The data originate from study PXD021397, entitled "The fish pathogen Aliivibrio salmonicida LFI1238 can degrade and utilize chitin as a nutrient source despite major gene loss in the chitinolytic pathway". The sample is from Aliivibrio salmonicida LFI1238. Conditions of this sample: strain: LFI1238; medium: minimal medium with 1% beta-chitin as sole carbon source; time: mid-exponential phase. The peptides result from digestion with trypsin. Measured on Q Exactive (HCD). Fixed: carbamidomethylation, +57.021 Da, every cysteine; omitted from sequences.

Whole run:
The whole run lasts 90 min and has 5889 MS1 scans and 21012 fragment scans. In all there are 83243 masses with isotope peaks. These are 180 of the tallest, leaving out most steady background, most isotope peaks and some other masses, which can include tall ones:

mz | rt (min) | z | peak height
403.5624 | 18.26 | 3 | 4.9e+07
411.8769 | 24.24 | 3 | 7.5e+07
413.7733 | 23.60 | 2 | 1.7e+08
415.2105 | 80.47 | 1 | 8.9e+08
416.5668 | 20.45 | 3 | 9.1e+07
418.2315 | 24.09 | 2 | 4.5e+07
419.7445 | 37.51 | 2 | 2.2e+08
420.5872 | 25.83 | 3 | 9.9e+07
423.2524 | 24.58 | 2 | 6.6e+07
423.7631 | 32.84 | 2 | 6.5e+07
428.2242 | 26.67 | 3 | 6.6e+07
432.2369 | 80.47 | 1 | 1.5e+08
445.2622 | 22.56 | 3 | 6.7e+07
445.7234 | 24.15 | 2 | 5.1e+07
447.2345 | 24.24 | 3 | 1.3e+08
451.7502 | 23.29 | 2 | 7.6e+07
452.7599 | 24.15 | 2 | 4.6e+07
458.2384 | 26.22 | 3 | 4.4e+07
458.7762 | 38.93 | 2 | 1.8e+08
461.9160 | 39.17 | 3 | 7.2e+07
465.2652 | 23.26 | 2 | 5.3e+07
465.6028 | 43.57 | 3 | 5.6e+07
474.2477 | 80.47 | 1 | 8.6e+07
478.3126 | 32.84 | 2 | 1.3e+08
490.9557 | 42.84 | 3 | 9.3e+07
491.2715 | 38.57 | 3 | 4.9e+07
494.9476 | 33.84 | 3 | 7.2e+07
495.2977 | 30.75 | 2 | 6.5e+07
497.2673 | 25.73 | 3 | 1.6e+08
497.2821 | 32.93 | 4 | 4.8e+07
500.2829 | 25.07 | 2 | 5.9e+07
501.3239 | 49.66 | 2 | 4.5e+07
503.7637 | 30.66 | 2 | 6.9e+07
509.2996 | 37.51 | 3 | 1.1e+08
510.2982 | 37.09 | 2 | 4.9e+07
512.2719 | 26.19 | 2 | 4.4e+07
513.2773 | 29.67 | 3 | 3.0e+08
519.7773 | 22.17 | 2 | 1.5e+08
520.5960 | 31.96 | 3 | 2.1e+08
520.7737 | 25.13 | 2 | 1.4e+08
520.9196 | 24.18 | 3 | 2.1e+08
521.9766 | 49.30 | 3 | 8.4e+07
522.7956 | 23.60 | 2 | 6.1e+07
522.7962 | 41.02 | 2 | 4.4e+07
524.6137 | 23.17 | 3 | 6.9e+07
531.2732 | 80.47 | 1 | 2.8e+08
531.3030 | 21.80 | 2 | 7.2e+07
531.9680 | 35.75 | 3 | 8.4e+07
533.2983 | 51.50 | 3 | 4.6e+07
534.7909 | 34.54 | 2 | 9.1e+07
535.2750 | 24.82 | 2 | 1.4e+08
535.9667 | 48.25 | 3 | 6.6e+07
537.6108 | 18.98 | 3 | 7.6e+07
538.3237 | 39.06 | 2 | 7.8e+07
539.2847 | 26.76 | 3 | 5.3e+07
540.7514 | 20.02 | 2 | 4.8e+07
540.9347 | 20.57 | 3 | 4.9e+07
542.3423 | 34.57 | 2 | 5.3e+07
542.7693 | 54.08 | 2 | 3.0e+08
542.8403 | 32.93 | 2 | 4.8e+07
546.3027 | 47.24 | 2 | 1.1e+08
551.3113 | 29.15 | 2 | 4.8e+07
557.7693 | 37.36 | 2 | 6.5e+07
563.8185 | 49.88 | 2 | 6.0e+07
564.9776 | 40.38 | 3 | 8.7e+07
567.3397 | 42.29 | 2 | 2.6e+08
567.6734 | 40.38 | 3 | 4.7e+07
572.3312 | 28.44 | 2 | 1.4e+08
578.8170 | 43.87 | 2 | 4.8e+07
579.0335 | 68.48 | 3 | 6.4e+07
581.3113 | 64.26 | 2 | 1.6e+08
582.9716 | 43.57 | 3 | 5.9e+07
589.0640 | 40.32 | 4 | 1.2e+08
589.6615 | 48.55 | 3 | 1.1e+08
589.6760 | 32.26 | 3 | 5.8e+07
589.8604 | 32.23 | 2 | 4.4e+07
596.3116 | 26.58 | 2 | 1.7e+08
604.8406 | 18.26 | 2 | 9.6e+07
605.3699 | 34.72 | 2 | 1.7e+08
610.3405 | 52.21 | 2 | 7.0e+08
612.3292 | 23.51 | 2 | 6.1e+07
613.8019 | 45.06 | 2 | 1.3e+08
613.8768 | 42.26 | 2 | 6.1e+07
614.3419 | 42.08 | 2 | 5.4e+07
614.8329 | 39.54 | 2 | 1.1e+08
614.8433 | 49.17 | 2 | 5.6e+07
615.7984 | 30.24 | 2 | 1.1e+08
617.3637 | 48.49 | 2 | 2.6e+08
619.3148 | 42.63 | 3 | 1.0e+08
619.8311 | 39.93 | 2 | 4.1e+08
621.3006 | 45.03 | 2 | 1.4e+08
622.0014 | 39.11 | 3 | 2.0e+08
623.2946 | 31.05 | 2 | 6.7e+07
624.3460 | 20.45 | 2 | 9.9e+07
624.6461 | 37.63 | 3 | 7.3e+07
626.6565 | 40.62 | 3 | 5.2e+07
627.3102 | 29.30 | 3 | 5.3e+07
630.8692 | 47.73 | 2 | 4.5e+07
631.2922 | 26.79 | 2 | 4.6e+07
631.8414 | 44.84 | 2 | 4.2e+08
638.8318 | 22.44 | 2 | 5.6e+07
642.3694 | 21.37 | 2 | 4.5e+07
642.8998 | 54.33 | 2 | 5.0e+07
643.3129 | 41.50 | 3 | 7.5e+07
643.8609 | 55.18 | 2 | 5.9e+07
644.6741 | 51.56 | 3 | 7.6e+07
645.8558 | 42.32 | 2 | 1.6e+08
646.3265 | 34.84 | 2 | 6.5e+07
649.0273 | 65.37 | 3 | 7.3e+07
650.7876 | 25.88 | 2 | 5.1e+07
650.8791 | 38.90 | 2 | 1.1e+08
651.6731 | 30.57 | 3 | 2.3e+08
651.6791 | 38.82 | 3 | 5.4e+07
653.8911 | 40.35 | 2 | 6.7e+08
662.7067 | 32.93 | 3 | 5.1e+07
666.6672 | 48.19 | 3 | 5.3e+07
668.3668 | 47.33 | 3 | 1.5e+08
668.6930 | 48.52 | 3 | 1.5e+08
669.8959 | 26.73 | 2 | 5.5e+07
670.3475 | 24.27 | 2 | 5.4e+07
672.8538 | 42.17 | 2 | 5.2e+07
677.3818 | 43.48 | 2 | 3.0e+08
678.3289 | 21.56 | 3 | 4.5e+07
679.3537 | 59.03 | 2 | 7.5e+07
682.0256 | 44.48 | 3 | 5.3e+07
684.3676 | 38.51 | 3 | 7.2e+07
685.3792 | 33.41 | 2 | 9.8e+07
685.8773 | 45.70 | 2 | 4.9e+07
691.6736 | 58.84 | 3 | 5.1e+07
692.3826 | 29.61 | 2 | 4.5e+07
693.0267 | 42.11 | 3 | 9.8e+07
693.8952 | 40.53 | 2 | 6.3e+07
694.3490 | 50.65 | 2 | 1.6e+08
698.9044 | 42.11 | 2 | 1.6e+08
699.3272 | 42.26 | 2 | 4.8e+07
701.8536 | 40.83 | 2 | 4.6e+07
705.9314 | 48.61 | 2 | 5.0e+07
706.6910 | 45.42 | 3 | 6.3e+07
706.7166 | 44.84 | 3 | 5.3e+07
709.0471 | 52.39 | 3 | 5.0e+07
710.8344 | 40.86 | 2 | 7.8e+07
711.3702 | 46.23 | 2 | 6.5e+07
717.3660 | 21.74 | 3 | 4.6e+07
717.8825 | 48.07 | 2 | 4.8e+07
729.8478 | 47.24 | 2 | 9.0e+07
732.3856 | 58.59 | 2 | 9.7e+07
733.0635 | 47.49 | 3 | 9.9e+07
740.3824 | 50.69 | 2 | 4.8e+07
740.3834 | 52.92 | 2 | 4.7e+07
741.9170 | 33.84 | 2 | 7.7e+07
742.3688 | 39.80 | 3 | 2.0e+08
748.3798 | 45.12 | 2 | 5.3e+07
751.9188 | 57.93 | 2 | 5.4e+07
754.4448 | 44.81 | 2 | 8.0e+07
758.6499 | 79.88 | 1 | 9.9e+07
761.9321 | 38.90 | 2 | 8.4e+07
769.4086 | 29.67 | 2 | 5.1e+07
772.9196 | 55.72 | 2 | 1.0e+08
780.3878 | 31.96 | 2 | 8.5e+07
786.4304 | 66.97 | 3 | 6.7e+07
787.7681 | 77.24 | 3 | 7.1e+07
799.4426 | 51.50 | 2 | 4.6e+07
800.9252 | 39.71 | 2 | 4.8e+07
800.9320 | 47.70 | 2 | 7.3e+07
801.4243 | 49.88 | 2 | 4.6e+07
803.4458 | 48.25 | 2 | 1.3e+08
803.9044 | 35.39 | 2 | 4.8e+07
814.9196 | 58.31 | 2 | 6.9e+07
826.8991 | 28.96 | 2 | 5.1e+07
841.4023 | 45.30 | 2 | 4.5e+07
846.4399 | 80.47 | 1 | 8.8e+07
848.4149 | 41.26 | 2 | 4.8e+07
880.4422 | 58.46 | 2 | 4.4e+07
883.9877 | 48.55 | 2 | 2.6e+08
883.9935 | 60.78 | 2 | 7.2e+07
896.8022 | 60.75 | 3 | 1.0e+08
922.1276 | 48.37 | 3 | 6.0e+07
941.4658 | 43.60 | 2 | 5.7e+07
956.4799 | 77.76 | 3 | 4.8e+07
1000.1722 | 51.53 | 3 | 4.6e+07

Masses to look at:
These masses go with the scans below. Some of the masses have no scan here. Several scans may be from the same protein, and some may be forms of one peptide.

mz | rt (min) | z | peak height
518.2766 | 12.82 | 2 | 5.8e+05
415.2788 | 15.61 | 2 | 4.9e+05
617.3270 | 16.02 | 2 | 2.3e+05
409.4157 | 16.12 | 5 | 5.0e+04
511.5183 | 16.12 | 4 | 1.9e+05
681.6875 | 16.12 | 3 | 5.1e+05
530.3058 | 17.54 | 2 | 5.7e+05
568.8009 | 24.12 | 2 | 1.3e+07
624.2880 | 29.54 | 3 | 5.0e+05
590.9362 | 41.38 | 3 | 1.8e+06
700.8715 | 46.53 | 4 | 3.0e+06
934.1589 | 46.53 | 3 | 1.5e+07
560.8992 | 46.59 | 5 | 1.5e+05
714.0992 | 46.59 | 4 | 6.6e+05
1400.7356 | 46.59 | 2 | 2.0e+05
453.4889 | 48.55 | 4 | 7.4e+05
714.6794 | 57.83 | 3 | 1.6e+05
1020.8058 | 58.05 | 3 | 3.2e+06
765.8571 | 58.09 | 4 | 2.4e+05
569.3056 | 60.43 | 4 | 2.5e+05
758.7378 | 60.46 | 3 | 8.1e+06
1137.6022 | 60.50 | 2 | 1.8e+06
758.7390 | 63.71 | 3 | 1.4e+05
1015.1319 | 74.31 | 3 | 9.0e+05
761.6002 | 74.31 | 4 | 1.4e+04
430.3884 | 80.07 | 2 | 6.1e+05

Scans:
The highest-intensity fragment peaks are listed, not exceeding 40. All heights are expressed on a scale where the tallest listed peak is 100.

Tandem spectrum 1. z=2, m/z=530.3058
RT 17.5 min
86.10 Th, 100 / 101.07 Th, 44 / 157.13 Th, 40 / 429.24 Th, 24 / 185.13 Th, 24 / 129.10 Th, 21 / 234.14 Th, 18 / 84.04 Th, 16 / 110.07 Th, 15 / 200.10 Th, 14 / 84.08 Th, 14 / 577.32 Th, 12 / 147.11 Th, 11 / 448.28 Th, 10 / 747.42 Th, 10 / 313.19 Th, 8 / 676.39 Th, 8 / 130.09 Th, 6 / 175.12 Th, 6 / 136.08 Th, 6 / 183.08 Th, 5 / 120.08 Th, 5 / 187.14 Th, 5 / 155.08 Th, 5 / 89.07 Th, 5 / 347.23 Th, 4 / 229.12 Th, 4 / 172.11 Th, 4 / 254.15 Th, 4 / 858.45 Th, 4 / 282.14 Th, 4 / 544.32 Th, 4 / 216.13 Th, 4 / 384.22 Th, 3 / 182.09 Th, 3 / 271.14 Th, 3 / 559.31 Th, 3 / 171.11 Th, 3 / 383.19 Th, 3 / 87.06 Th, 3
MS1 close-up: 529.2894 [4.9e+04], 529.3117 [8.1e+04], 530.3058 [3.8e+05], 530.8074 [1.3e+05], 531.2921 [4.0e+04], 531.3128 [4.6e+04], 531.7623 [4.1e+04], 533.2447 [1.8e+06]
Best hit: LAQAVETISK (99%)
From: High-affinity zinc uptake system protein ZnuA (znuA, B6EHW0)
Peak annotations: [(86.10, "immonium L/I"), (101.07, "immonium Q"), (157.13, "a(2)"), (429.24, "y(8)-H2O(2+)"), (185.13, "b(2)"), (129.10, "y(1)-H2O"), (234.14, "y(2)"), (84.04, "immonium E-H2O"), (200.10, "internal-AQ"), (84.08, "immonium K-NH3"), (577.32, "y(5)"), (147.11, "y(1)"), (448.28, "y(4)"), (747.42, "y(7)"), (313.19, "b(3)"), (676.39, "y(6)"), (130.09, "y(1)-NH3"), (347.23, "y(3)"), (229.12, "internal-VE"), (172.11, "internal-AQ-CO"), (858.45, "y(8)-NH3"), (216.13, "y(2)-H2O"), (384.22, "b(4)"), (271.14, "internal-AQA"), (559.31, "y(5)-H2O"), (171.11, "internal-AV")]

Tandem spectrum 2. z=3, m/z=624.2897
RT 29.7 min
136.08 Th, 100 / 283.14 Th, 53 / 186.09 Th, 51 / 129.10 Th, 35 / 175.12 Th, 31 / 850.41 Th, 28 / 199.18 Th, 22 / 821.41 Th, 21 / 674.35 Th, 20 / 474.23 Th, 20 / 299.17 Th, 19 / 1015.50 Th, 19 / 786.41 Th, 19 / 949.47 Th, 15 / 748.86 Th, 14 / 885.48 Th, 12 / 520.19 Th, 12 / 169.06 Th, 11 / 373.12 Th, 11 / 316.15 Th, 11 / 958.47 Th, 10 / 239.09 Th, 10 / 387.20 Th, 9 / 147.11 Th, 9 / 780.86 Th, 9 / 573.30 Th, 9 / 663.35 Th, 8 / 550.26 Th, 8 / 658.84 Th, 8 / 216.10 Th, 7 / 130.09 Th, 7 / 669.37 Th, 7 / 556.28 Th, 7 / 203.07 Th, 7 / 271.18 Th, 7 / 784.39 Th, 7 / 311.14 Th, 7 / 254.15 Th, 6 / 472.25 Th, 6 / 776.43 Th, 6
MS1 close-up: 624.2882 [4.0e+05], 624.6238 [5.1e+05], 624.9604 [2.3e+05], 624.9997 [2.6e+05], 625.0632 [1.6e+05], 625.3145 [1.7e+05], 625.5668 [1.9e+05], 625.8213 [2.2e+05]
Best hit: YFGM(ox)NNLGHFTVSPDR (99%)
From: High-affinity zinc uptake system protein ZnuA (znuA, B6EHW0)
Peak annotations: [(136.08, "immonium Y"), (283.14, "a(2)"), (175.12, "y(1)"), (821.41, "y(7)"), (674.35, "y(6)"), (474.23, "y(4)"), (1015.50, "y(9)"), (748.86, "y(14)-CH4SO(2+)"), (958.47, "y(8)"), (387.20, "y(3)"), (780.86, "y(14)(2+)"), (573.30, "y(5)"), (311.14, "b(2)")]

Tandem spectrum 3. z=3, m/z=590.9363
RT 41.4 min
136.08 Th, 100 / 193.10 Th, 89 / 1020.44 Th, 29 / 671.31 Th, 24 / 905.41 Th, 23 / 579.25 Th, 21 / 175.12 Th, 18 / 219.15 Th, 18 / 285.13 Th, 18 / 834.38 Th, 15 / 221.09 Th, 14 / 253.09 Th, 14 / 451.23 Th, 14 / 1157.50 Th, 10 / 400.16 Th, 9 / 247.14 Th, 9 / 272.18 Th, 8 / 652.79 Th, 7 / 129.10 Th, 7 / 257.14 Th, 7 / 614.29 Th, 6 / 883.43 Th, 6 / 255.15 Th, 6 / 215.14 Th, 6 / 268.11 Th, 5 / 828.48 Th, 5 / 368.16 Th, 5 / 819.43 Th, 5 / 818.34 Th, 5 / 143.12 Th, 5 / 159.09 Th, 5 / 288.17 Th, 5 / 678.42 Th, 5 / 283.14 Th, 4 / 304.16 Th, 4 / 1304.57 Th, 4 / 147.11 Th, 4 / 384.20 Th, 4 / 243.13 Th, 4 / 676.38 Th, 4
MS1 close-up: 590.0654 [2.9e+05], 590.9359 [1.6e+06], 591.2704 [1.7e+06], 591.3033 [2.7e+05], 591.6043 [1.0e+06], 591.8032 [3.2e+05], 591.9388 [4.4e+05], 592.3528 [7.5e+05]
Best hit: GYFVFHDAYGYFER (99%)
From: High-affinity zinc uptake system protein ZnuA (znuA, B6EHW0)
Peak annotations: [(136.08, "immonium Y"), (193.10, "a(2)"), (1020.44, "y(8)"), (671.31, "y(5)"), (905.41, "y(7)"), (579.25, "b(10)(2+)"), (175.12, "y(1)"), (219.15, "internal-FV-CO"), (285.13, "internal-FH"), (834.38, "y(6)"), (221.09, "b(2)"), (253.09, "internal-HD"), (451.23, "y(3)"), (1157.50, "b(10)"), (400.16, "internal-FHD"), (247.14, "internal-FV"), (652.79, "y(10)(2+)"), (257.14, "internal-FH-CO"), (614.29, "b(5)"), (368.16, "b(3)"), (304.16, "y(2)"), (1304.57, "y(10)"), (384.20, "internal-VFH")]

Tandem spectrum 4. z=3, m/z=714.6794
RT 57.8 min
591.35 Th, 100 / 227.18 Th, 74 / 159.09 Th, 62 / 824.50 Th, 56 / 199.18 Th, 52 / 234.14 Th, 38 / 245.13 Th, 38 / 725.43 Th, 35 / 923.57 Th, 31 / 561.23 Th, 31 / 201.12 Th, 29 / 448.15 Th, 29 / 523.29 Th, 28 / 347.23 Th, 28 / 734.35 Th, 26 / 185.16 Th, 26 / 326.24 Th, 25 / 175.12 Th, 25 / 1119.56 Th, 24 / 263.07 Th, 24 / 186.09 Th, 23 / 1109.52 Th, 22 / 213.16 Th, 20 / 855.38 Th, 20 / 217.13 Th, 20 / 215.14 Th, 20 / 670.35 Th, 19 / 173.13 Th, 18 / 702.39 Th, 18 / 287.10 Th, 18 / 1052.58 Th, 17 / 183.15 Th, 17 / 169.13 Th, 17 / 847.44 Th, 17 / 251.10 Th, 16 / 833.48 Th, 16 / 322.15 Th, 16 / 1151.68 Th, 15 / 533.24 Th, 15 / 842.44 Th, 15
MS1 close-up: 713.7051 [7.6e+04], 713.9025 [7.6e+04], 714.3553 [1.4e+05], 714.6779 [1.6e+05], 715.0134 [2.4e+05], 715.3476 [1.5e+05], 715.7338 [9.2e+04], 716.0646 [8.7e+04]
Best hit: NADM(ox)IIWYGNDLEPFLSK (90%)
From: High-affinity zinc uptake system protein ZnuA (znuA, B6EHW0)
Peak annotations: [(591.35, "y(5)"), (159.09, "immonium W"), (234.14, "y(2)"), (561.23, "b(5)"), (448.15, "b(4)"), (347.23, "y(3)"), (1119.56, "y(10)"), (186.09, "b(2)"), (702.39, "y(6)-H2O"), (287.10, "internal-GND"), (833.48, "y(7)"), (533.24, "a(5)")]

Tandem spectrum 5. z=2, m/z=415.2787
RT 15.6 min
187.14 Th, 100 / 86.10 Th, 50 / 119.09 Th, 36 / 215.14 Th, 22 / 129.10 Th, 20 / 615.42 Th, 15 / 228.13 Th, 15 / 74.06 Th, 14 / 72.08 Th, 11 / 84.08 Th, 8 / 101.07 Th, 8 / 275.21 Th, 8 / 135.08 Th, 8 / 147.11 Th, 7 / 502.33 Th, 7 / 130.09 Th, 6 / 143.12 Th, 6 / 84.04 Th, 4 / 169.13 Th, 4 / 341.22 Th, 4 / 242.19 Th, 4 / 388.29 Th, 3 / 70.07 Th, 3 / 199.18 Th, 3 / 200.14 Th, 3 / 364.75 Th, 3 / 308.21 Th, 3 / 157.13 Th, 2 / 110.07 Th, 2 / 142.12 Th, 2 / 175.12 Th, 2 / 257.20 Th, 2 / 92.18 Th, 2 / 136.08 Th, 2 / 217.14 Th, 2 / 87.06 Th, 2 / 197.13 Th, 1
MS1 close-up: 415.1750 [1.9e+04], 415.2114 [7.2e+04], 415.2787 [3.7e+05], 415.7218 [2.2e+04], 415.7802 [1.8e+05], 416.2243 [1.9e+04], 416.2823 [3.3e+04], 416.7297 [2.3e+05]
Best hit: TLINIKK (99%)
From: High-affinity zinc uptake system protein ZnuA (znuA, B6EHW0)
Peak annotations: [(187.14, "a(2)"), (86.10, "immonium L/I"), (215.14, "b(2)"), (129.10, "y(1)-H2O"), (615.42, "y(5)"), (228.13, "internal-IN"), (74.06, "a(1)"), (84.08, "immonium K-NH3"), (275.21, "y(2)"), (147.11, "y(1)"), (502.33, "y(4)"), (130.09, "y(1)-NH3"), (341.22, "internal-LIN"), (242.19, "internal-IK"), (388.29, "y(3)"), (200.14, "internal-IN-CO"), (364.75, "y(6)(2+)"), (308.21, "y(5)(2+)"), (257.20, "y(2)-H2O"), (87.06, "immonium N"), (197.13, "b(2)-H2O")]

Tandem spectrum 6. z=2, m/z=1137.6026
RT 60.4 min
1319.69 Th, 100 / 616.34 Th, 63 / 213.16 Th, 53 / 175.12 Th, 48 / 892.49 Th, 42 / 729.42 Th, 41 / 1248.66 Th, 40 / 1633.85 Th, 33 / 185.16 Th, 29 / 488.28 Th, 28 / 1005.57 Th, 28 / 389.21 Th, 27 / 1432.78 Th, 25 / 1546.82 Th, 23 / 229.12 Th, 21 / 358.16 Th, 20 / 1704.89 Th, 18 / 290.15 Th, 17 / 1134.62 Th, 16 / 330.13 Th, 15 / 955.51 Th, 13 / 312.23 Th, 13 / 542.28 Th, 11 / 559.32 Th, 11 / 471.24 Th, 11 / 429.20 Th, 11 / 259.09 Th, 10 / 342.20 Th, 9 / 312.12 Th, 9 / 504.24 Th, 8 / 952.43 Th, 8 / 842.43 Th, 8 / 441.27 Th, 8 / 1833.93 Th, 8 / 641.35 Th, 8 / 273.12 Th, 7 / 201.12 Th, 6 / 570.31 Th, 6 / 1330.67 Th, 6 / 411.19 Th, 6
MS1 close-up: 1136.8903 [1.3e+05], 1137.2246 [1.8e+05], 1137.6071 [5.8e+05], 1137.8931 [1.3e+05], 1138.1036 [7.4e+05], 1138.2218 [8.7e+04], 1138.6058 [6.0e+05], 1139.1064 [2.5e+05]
Best hit: VLVEEASNIANELYLGAVVDR (99%)
From: Succinate--CoA ligase [ADP-forming] subunit beta (sucC, B6EHV6)
Peak annotations: [(1319.69, "y(12)"), (616.34, "y(6)"), (213.16, "b(2)"), (175.12, "y(1)"), (892.49, "y(8)"), (729.42, "y(7)"), (1248.66, "y(11)"), (1633.85, "y(15)"), (185.16, "a(2)"), (488.28, "y(4)"), (1005.57, "y(9)"), (389.21, "y(3)"), (1432.78, "y(13)"), (1546.82, "y(14)"), (229.12, "internal-VE"), (358.16, "internal-VEE"), (1704.89, "y(16)"), (290.15, "y(2)"), (1134.62, "y(10)"), (330.13, "internal-EEA"), (955.51, "b(9)"), (312.23, "b(3)"), (559.32, "y(5)"), (471.24, "internal-LVEE"), (429.20, "internal-VEEA"), (259.09, "internal-EE"), (342.20, "internal-LVE"), (312.12, "internal-EEA-H2O"), (842.43, "b(8)"), (441.27, "b(4)"), (1833.93, "y(17)"), (641.35, "b(6)"), (273.12, "y(2)-NH3"), (201.12, "internal-VE-CO"), (570.31, "b(5)")]

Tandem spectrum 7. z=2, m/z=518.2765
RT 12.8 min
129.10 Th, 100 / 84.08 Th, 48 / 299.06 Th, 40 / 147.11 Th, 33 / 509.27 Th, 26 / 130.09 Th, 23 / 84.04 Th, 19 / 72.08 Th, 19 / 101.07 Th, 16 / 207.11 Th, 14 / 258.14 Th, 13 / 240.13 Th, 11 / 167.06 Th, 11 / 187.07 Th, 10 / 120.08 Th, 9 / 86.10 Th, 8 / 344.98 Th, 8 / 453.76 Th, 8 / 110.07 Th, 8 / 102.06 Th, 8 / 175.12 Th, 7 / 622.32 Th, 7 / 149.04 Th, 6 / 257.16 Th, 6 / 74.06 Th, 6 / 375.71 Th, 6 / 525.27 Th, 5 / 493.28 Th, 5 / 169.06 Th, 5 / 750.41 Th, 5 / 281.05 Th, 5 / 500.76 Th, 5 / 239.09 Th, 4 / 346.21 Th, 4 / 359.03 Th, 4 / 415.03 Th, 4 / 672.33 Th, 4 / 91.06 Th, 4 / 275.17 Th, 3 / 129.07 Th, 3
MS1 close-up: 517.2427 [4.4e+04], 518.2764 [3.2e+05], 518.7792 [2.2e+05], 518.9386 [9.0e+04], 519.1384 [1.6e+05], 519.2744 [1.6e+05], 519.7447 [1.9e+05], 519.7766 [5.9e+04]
Best hit: EGVKEFAQK (99%)
From: Succinate--CoA ligase [ADP-forming] subunit beta (sucC, B6EHV6)
Peak annotations: [(129.10, "y(1)-H2O"), (84.08, "immonium K-NH3"), (147.11, "y(1)"), (509.27, "precursor-H2O(2+)"), (130.09, "y(1)-NH3"), (84.04, "immonium E-H2O"), (72.08, "immonium V"), (101.07, "immonium Q"), (258.14, "a(3)"), (187.07, "b(2)"), (120.08, "immonium F"), (453.76, "y(8)(2+)"), (102.06, "a(1)"), (622.32, "y(5)"), (257.16, "y(2)-H2O"), (375.71, "y(6)(2+)"), (525.27, "b(5)-H2O"), (493.28, "y(4)"), (169.06, "b(2)-H2O"), (750.41, "y(6)"), (346.21, "y(3)"), (672.33, "b(6)-H2O"), (275.17, "y(2)")]

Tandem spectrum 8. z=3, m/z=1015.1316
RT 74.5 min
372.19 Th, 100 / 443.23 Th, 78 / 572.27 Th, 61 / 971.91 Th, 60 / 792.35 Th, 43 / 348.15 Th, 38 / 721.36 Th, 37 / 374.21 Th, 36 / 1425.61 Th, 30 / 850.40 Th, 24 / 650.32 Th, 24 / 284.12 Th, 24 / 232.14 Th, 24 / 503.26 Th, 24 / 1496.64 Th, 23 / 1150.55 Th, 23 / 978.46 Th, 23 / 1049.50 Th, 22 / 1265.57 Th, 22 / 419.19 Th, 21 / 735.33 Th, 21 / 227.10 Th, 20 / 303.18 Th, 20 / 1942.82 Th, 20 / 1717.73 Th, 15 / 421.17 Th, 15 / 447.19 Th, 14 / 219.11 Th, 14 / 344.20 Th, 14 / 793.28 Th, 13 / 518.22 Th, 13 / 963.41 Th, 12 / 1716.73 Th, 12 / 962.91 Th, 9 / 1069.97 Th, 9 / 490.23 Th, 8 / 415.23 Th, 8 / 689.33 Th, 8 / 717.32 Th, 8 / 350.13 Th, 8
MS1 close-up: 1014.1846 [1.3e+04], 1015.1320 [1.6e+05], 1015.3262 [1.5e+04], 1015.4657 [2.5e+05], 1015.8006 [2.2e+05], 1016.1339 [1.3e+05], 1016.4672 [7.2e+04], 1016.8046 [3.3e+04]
Best hit: (pyro)-QLFAEYGLPVPEGYACDTAQEAFEAAGR (99%)
From: Succinate--CoA ligase [ADP-forming] subunit beta (sucC, B6EHV6)
Peak annotations: [(372.19, "b(3)"), (443.23, "b(4)"), (572.27, "b(5)"), (971.91, "y(18)(2+)"), (792.35, "b(7)"), (348.15, "internal-FAE"), (721.36, "y(7)"), (374.21, "y(4)"), (1425.61, "y(13)"), (850.40, "y(8)"), (650.32, "y(6)"), (284.12, "internal-PEG"), (232.14, "y(2)"), (503.26, "y(5)"), (1496.64, "y(14)"), (1150.55, "y(11)"), (978.46, "y(9)"), (1049.50, "y(10)"), (1265.57, "y(12)"), (419.19, "internal-AFEA"), (735.33, "b(6)"), (227.10, "internal-PE"), (303.18, "y(3)"), (1942.82, "y(18)"), (1717.73, "y(16) isotope"), (421.17, "internal-AEYG"), (447.19, "internal-PEGY"), (219.11, "internal-FA"), (344.20, "a(3)"), (518.22, "internal-PEGYA"), (963.41, "y(18)-NH3(2+)"), (1716.73, "y(16)"), (962.91, "y(18)-H2O(2+)"), (1069.97, "y(20)(2+)"), (415.23, "a(4)"), (717.32, "b(6)-H2O"), (350.13, "internal-EYG")]

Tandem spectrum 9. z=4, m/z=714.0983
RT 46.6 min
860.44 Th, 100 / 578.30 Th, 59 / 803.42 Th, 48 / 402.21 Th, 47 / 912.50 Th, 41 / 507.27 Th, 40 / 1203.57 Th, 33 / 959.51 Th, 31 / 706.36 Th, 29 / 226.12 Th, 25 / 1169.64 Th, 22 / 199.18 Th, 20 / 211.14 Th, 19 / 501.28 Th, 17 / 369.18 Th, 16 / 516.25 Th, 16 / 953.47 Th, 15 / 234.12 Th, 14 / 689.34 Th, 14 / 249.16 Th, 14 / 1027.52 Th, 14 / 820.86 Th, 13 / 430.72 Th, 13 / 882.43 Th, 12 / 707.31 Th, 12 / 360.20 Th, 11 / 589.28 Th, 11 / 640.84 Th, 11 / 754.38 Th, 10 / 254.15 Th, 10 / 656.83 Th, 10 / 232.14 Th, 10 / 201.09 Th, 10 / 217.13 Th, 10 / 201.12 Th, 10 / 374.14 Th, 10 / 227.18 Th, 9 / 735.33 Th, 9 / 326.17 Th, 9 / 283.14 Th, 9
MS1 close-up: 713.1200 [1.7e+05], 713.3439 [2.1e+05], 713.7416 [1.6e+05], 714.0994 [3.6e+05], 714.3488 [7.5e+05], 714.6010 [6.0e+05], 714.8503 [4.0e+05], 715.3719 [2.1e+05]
Best hit: IAEETPELIHQAAIDPLVGPQAFQGR + an iron(III) ion in place of three protons (+52.911 Da) (site open) (40%) / other (60%)
From: Succinate--CoA ligase [ADP-forming] subunit beta (sucC, B6EHV6), if the peptide is right
Peak annotations: [(860.44, "y(8)"), (578.30, "y(5)"), (803.42, "y(7)"), (402.21, "y(7)(2+)"), (507.27, "y(4)"), (959.51, "y(9)"), (706.36, "y(6)"), (226.12, "internal-PQ"), (1169.64, "y(11)"), (199.18, "internal-LI-CO"), (211.14, "internal-PL"), (689.34, "y(6)-NH3"), (430.72, "y(8)(2+)"), (360.20, "y(3)"), (254.15, "internal-VGP"), (232.14, "y(2)"), (201.09, "internal-AE"), (227.18, "internal-LI"), (326.17, "internal-IDP"), (283.14, "internal-GPQ")]

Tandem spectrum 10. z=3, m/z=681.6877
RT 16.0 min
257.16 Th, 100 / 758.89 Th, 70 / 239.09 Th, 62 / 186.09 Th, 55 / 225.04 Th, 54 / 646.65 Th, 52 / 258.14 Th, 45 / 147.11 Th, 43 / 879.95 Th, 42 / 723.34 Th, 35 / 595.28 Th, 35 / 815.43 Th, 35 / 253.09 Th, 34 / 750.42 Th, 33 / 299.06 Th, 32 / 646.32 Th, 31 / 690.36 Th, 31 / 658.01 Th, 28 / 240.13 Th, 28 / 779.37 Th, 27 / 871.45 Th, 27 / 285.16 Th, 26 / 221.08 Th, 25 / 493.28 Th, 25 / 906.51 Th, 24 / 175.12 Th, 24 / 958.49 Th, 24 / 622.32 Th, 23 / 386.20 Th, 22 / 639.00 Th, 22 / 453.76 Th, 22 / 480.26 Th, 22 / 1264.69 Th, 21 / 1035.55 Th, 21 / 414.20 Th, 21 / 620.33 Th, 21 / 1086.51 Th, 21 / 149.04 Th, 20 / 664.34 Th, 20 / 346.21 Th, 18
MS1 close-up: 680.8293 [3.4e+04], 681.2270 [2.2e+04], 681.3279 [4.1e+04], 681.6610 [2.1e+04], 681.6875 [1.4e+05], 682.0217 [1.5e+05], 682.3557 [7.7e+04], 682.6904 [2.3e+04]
Compared with scan 7, the neutral mass is about 1007.50 Da heavier. The peaks in common include scan 7's y(1), y(3), y(4), y(5), y(6) and y(8)(2+).
Best hit: AGGVELHDTKEGVKEFAQK (99%)
From: Succinate--CoA ligase [ADP-forming] subunit beta (sucC, B6EHV6)
Peak annotations: [(257.16, "y(2)-H2O"), (758.89, "y(13)(2+)"), (186.09, "b(3)"), (258.14, "y(2)-NH3"), (147.11, "y(1)"), (879.95, "y(15)(2+)"), (815.43, "y(14)(2+)"), (253.09, "internal-HD"), (750.42, "y(6)"), (690.36, "y(12)(2+)"), (658.01, "y(18)(3+)"), (779.37, "b(8)"), (871.45, "y(15)-NH3(2+)"), (285.16, "b(4)"), (493.28, "y(4)"), (906.51, "y(8)"), (622.32, "y(5)"), (386.20, "a(5)"), (639.00, "y(17)(3+)"), (453.76, "y(8)(2+)"), (1264.69, "y(11)"), (1035.55, "y(9)"), (414.20, "b(5)"), (664.34, "b(7)"), (346.21, "y(3)")]

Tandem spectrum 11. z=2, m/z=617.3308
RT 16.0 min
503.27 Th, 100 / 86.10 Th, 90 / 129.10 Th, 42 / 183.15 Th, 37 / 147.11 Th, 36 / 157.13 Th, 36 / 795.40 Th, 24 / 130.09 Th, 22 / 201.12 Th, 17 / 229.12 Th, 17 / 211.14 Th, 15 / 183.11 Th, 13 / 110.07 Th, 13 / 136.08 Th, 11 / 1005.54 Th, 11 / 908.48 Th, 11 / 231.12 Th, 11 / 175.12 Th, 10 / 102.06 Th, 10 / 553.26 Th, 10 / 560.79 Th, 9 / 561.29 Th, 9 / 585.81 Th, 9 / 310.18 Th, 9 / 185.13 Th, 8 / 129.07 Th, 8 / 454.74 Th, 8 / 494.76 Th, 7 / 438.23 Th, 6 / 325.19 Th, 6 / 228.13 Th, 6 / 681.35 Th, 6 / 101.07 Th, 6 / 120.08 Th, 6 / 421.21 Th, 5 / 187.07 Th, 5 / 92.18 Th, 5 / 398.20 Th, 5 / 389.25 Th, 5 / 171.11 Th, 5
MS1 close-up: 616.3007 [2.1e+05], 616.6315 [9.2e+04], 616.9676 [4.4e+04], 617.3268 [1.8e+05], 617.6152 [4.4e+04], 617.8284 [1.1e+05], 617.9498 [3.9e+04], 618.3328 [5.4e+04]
Best hit: IDPLNKDQYK (90%)
From: High-affinity zinc uptake system protein ZnuA (znuA, B6EHW0)
Peak annotations: [(503.27, "y(8)(2+)"), (86.10, "immonium L/I"), (129.10, "y(1)-H2O"), (183.15, "internal-PL-CO"), (147.11, "y(1)"), (795.40, "y(6)"), (130.09, "y(1)-NH3"), (201.12, "a(2)"), (229.12, "b(2)"), (211.14, "internal-PL"), (136.08, "immonium Y"), (1005.54, "y(8)"), (908.48, "y(7)"), (553.26, "y(4)"), (560.79, "y(9)(2+)"), (561.29, "y(9)(2+) isotope"), (310.18, "y(2)"), (454.74, "y(7)(2+)"), (494.76, "y(8)-NH3(2+)"), (438.23, "y(3)"), (325.19, "internal-PLN"), (228.13, "internal-LN"), (681.35, "y(5)"), (101.07, "immonium Q"), (421.21, "y(3)-NH3"), (398.20, "y(6)(2+)")]

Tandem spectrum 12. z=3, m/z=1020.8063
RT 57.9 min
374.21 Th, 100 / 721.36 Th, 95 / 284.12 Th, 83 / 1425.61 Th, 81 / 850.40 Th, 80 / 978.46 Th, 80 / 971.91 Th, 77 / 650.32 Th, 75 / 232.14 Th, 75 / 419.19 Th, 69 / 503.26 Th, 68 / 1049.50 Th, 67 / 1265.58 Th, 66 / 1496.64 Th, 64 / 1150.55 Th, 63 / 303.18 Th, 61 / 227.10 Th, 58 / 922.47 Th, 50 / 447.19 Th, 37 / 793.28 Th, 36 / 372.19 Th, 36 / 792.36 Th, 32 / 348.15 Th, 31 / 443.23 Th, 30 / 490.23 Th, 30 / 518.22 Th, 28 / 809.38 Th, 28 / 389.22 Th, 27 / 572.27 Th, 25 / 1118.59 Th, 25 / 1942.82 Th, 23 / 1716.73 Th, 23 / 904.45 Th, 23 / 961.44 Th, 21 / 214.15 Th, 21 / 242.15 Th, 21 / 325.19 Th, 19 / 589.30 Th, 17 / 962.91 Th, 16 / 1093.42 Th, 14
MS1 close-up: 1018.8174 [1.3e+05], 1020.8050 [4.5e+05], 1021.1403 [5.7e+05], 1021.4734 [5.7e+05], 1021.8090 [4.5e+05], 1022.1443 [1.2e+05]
Relative to scan 8, the neutral mass is about 17.02 Da heavier. Shared peaks include scan 8's y(10), y(11), y(12), y(13), y(14), y(16), y(18) and y(18)(2+). Moved by the same mass: scan 8's b(3) to 389.22, b(5) to 589.30, b(7) to 809.38.
Best hit: QLFAEYGLPVPEGYACDTAQEAFEAAGR (99%)
From: Succinate--CoA ligase [ADP-forming] subunit beta (sucC, B6EHV6)
Peak annotations: [(374.21, "y(4)"), (721.36, "y(7)"), (284.12, "internal-PEG"), (1425.61, "y(13)"), (850.40, "y(8)"), (978.46, "y(9)"), (971.91, "y(18)(2+)"), (650.32, "y(6)"), (232.14, "y(2)"), (419.19, "internal-AFEA"), (503.26, "y(5)"), (1049.50, "y(10)"), (1265.58, "y(12)"), (1496.64, "y(14)"), (1150.55, "y(11)"), (303.18, "y(3)"), (227.10, "internal-PE"), (922.47, "b(8)"), (447.19, "internal-PEGY"), (372.19, "b(3)-NH3"), (792.36, "b(7)-NH3"), (348.15, "internal-FAE"), (443.23, "b(4)-NH3"), (518.22, "internal-PEGYA"), (809.38, "b(7)"), (389.22, "b(3)"), (572.27, "b(5)-NH3"), (1118.59, "b(10)"), (1942.82, "y(18)"), (1716.73, "y(16)"), (904.45, "b(8)-H2O"), (961.44, "y(9)-NH3"), (214.15, "a(2)"), (242.15, "b(2)"), (589.30, "b(5)"), (962.91, "y(18)-H2O(2+)")]

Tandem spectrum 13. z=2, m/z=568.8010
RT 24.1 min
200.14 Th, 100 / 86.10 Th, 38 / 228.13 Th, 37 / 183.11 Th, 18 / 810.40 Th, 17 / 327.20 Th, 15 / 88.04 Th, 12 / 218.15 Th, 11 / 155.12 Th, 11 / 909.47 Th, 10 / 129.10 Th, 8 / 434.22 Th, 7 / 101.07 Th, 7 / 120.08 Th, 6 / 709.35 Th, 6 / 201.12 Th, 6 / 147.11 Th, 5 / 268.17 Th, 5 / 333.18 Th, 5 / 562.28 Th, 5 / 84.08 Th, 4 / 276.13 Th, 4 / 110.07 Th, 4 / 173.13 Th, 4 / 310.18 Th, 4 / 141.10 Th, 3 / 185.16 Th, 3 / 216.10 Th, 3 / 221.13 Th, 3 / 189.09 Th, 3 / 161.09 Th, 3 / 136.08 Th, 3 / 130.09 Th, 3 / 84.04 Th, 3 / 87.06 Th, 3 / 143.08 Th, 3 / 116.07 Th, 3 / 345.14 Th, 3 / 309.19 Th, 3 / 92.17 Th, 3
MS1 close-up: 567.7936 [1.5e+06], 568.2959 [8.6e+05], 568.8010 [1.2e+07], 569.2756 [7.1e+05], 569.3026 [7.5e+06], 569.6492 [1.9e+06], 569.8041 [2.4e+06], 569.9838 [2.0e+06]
Best hit: NLVTFQTDAK (99%)
From: Succinate--CoA ligase [ADP-forming] subunit beta (sucC, B6EHV6)
Peak annotations: [(200.14, "a(2)"), (86.10, "immonium L/I"), (228.13, "b(2)"), (810.40, "y(7)"), (327.20, "b(3)"), (88.04, "immonium D"), (218.15, "y(2)"), (909.47, "y(8)"), (129.10, "y(1)-H2O"), (434.22, "y(4)"), (101.07, "immonium Q"), (120.08, "immonium F"), (709.35, "y(6)"), (201.12, "y(2)-NH3"), (147.11, "y(1)"), (333.18, "y(3)"), (562.28, "y(5)"), (84.08, "immonium K-NH3"), (276.13, "internal-FQ"), (310.18, "b(3)-NH3"), (130.09, "y(1)-NH3"), (84.04, "immonium Q-NH3"), (87.06, "a(1)"), (345.14, "internal-QTD"), (309.19, "b(3)-H2O")]

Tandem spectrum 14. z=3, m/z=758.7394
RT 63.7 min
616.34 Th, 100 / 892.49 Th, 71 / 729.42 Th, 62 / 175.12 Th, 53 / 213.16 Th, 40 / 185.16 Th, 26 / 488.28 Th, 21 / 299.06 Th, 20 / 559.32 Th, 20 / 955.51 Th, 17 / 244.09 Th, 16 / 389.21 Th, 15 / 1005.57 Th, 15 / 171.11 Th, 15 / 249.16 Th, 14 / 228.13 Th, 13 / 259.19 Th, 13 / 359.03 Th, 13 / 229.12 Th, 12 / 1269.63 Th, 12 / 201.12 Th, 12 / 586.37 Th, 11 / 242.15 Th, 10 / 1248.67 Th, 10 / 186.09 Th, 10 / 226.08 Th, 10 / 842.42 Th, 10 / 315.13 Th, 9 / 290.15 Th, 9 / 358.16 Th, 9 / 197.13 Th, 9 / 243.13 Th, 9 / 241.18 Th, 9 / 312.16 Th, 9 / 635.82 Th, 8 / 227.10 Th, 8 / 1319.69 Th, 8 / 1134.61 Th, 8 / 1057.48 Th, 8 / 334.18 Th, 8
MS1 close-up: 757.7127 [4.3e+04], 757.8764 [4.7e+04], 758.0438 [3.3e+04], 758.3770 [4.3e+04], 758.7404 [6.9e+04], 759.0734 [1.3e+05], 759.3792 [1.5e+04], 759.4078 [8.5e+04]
Same neutral mass as scan 6, at another charge, but 3 min later. Recurring here: that scan's y(5), y(6), y(7), y(8), y(9), y(10), y(11) and y(12).
Best hit: VLVEEASNIANELYLGAVVDR (99%)
From: Succinate--CoA ligase [ADP-forming] subunit beta (sucC, B6EHV6)
Peak annotations: [(616.34, "y(6)"), (892.49, "y(8)"), (729.42, "y(7)"), (175.12, "y(1)"), (213.16, "b(2)"), (185.16, "a(2)"), (488.28, "y(4)"), (559.32, "y(5)"), (955.51, "b(9)"), (244.09, "internal-NE"), (389.21, "y(3)"), (1005.57, "y(9)"), (171.11, "internal-LG"), (228.13, "internal-NI"), (229.12, "internal-VE"), (1269.63, "b(12)"), (201.12, "internal-VE-CO"), (242.15, "internal-LGA"), (1248.67, "y(11)"), (186.09, "internal-AN"), (226.08, "internal-NE-H2O"), (842.42, "b(8)"), (315.13, "internal-ANE"), (290.15, "y(2)"), (358.16, "internal-VEE"), (243.13, "internal-EL"), (1319.69, "y(12)"), (1134.61, "y(10)"), (334.18, "internal-YLG")]

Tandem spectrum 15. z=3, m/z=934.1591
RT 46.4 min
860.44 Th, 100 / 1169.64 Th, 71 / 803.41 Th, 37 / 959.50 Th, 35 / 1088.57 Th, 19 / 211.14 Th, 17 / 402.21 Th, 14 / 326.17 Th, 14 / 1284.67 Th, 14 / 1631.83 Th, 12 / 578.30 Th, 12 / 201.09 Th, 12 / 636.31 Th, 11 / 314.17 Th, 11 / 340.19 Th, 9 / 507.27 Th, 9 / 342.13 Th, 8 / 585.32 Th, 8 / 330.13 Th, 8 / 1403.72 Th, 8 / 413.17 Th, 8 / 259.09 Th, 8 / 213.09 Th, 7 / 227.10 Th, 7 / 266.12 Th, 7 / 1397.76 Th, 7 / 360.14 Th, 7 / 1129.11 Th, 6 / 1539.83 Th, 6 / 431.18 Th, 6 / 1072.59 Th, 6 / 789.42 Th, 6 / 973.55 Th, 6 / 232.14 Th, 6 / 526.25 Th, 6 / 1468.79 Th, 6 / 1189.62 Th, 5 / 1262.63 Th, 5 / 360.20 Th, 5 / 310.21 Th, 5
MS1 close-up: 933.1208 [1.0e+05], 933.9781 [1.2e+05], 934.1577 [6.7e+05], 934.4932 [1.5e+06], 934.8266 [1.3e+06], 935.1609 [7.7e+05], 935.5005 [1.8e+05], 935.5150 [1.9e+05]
Best hit: IAEETPELIHQAAIDPLVGPQAFQGR (99%)
From: Succinate--CoA ligase [ADP-forming] subunit beta (sucC, B6EHV6)
Peak annotations: [(860.44, "y(8)"), (1169.64, "y(11)"), (803.41, "y(7)"), (959.50, "y(9)"), (211.14, "internal-PL"), (402.21, "y(7)(2+)"), (326.17, "internal-IDP"), (1284.67, "y(12)"), (1631.83, "b(15)"), (578.30, "y(5)"), (201.09, "internal-AE"), (314.17, "b(3)"), (340.19, "internal-PEL"), (507.27, "y(4)"), (342.13, "internal-EET-H2O"), (585.32, "y(11)(2+)"), (330.13, "internal-AEE"), (1403.72, "b(13)"), (259.09, "internal-EE"), (213.09, "internal-DP"), (227.10, "internal-PE"), (266.12, "internal-HQ"), (1397.76, "y(13)"), (360.14, "internal-EET"), (1129.11, "y(21)(2+)"), (1539.83, "y(15)"), (431.18, "internal-AEET"), (1072.59, "y(10)"), (232.14, "y(2)"), (526.25, "b(5)-H2O"), (1468.79, "y(14)"), (360.20, "y(3)"), (310.21, "internal-PLV")]

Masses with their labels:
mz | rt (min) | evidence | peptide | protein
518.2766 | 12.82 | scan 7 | EGVKEFAQK | sucC
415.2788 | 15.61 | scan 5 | TLINIKK | znuA
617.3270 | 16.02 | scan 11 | IDPLNKDQYK | znuA
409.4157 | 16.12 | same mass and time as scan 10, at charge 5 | AGGVELHDTKEGVKEFAQK | sucC
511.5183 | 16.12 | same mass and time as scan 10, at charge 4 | AGGVELHDTKEGVKEFAQK | sucC
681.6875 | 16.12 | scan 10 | AGGVELHDTKEGVKEFAQK | sucC
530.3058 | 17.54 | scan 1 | LAQAVETISK | znuA
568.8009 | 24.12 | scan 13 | NLVTFQTDAK | sucC
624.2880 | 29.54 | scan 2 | YFGM(ox)NNLGHFTVSPDR | znuA
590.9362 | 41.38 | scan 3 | GYFVFHDAYGYFER | znuA
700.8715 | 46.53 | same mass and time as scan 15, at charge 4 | IAEETPELIHQAAIDPLVGPQAFQGR | sucC
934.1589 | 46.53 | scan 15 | IAEETPELIHQAAIDPLVGPQAFQGR | sucC
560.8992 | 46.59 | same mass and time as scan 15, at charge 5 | IAEETPELIHQAAIDPLVGPQAFQGR | sucC
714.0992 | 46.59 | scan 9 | IAEETPELIHQAAIDPLVGPQAFQGR with an iron(III) ion in place of three protons (+52.911 Da); the site is not settled (only a guess) | sucC, if the peptide is right
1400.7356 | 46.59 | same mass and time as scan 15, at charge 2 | IAEETPELIHQAAIDPLVGPQAFQGR | sucC
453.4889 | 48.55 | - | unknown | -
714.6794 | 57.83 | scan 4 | NADM(ox)IIWYGNDLEPFLSK | znuA
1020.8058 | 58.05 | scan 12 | QLFAEYGLPVPEGYACDTAQEAFEAAGR | sucC
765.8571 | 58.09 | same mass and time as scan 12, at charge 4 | QLFAEYGLPVPEGYACDTAQEAFEAAGR | sucC
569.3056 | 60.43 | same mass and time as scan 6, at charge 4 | VLVEEASNIANELYLGAVVDR | sucC
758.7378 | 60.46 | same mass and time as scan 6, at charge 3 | VLVEEASNIANELYLGAVVDR | sucC
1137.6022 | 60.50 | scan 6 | VLVEEASNIANELYLGAVVDR | sucC
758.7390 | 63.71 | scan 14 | VLVEEASNIANELYLGAVVDR | sucC
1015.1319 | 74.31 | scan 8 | (pyro)-QLFAEYGLPVPEGYACDTAQEAFEAAGR | sucC
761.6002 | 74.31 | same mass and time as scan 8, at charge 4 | (pyro)-QLFAEYGLPVPEGYACDTAQEAFEAAGR | sucC
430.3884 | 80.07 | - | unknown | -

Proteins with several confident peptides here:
- Scans 1, 2, 3, 4, 5 and 11: 6 peptides of High-affinity zinc uptake system protein ZnuA (znuA, B6EHW0). These scans cover residues 71-88, 153-162, 172-181, 190-219 and 225-231 of its 297 residues.
- Scans 6, 7, 8, 10, 12, 13, 14 and 15: 6 peptides of Succinate--CoA ligase [ADP-forming] subunit beta (sucC, B6EHV6). These scans cover residues 10-37, 57-75, 80-89, 96-116 and 136-161 of its 388 residues. Scan 9 may belong here too.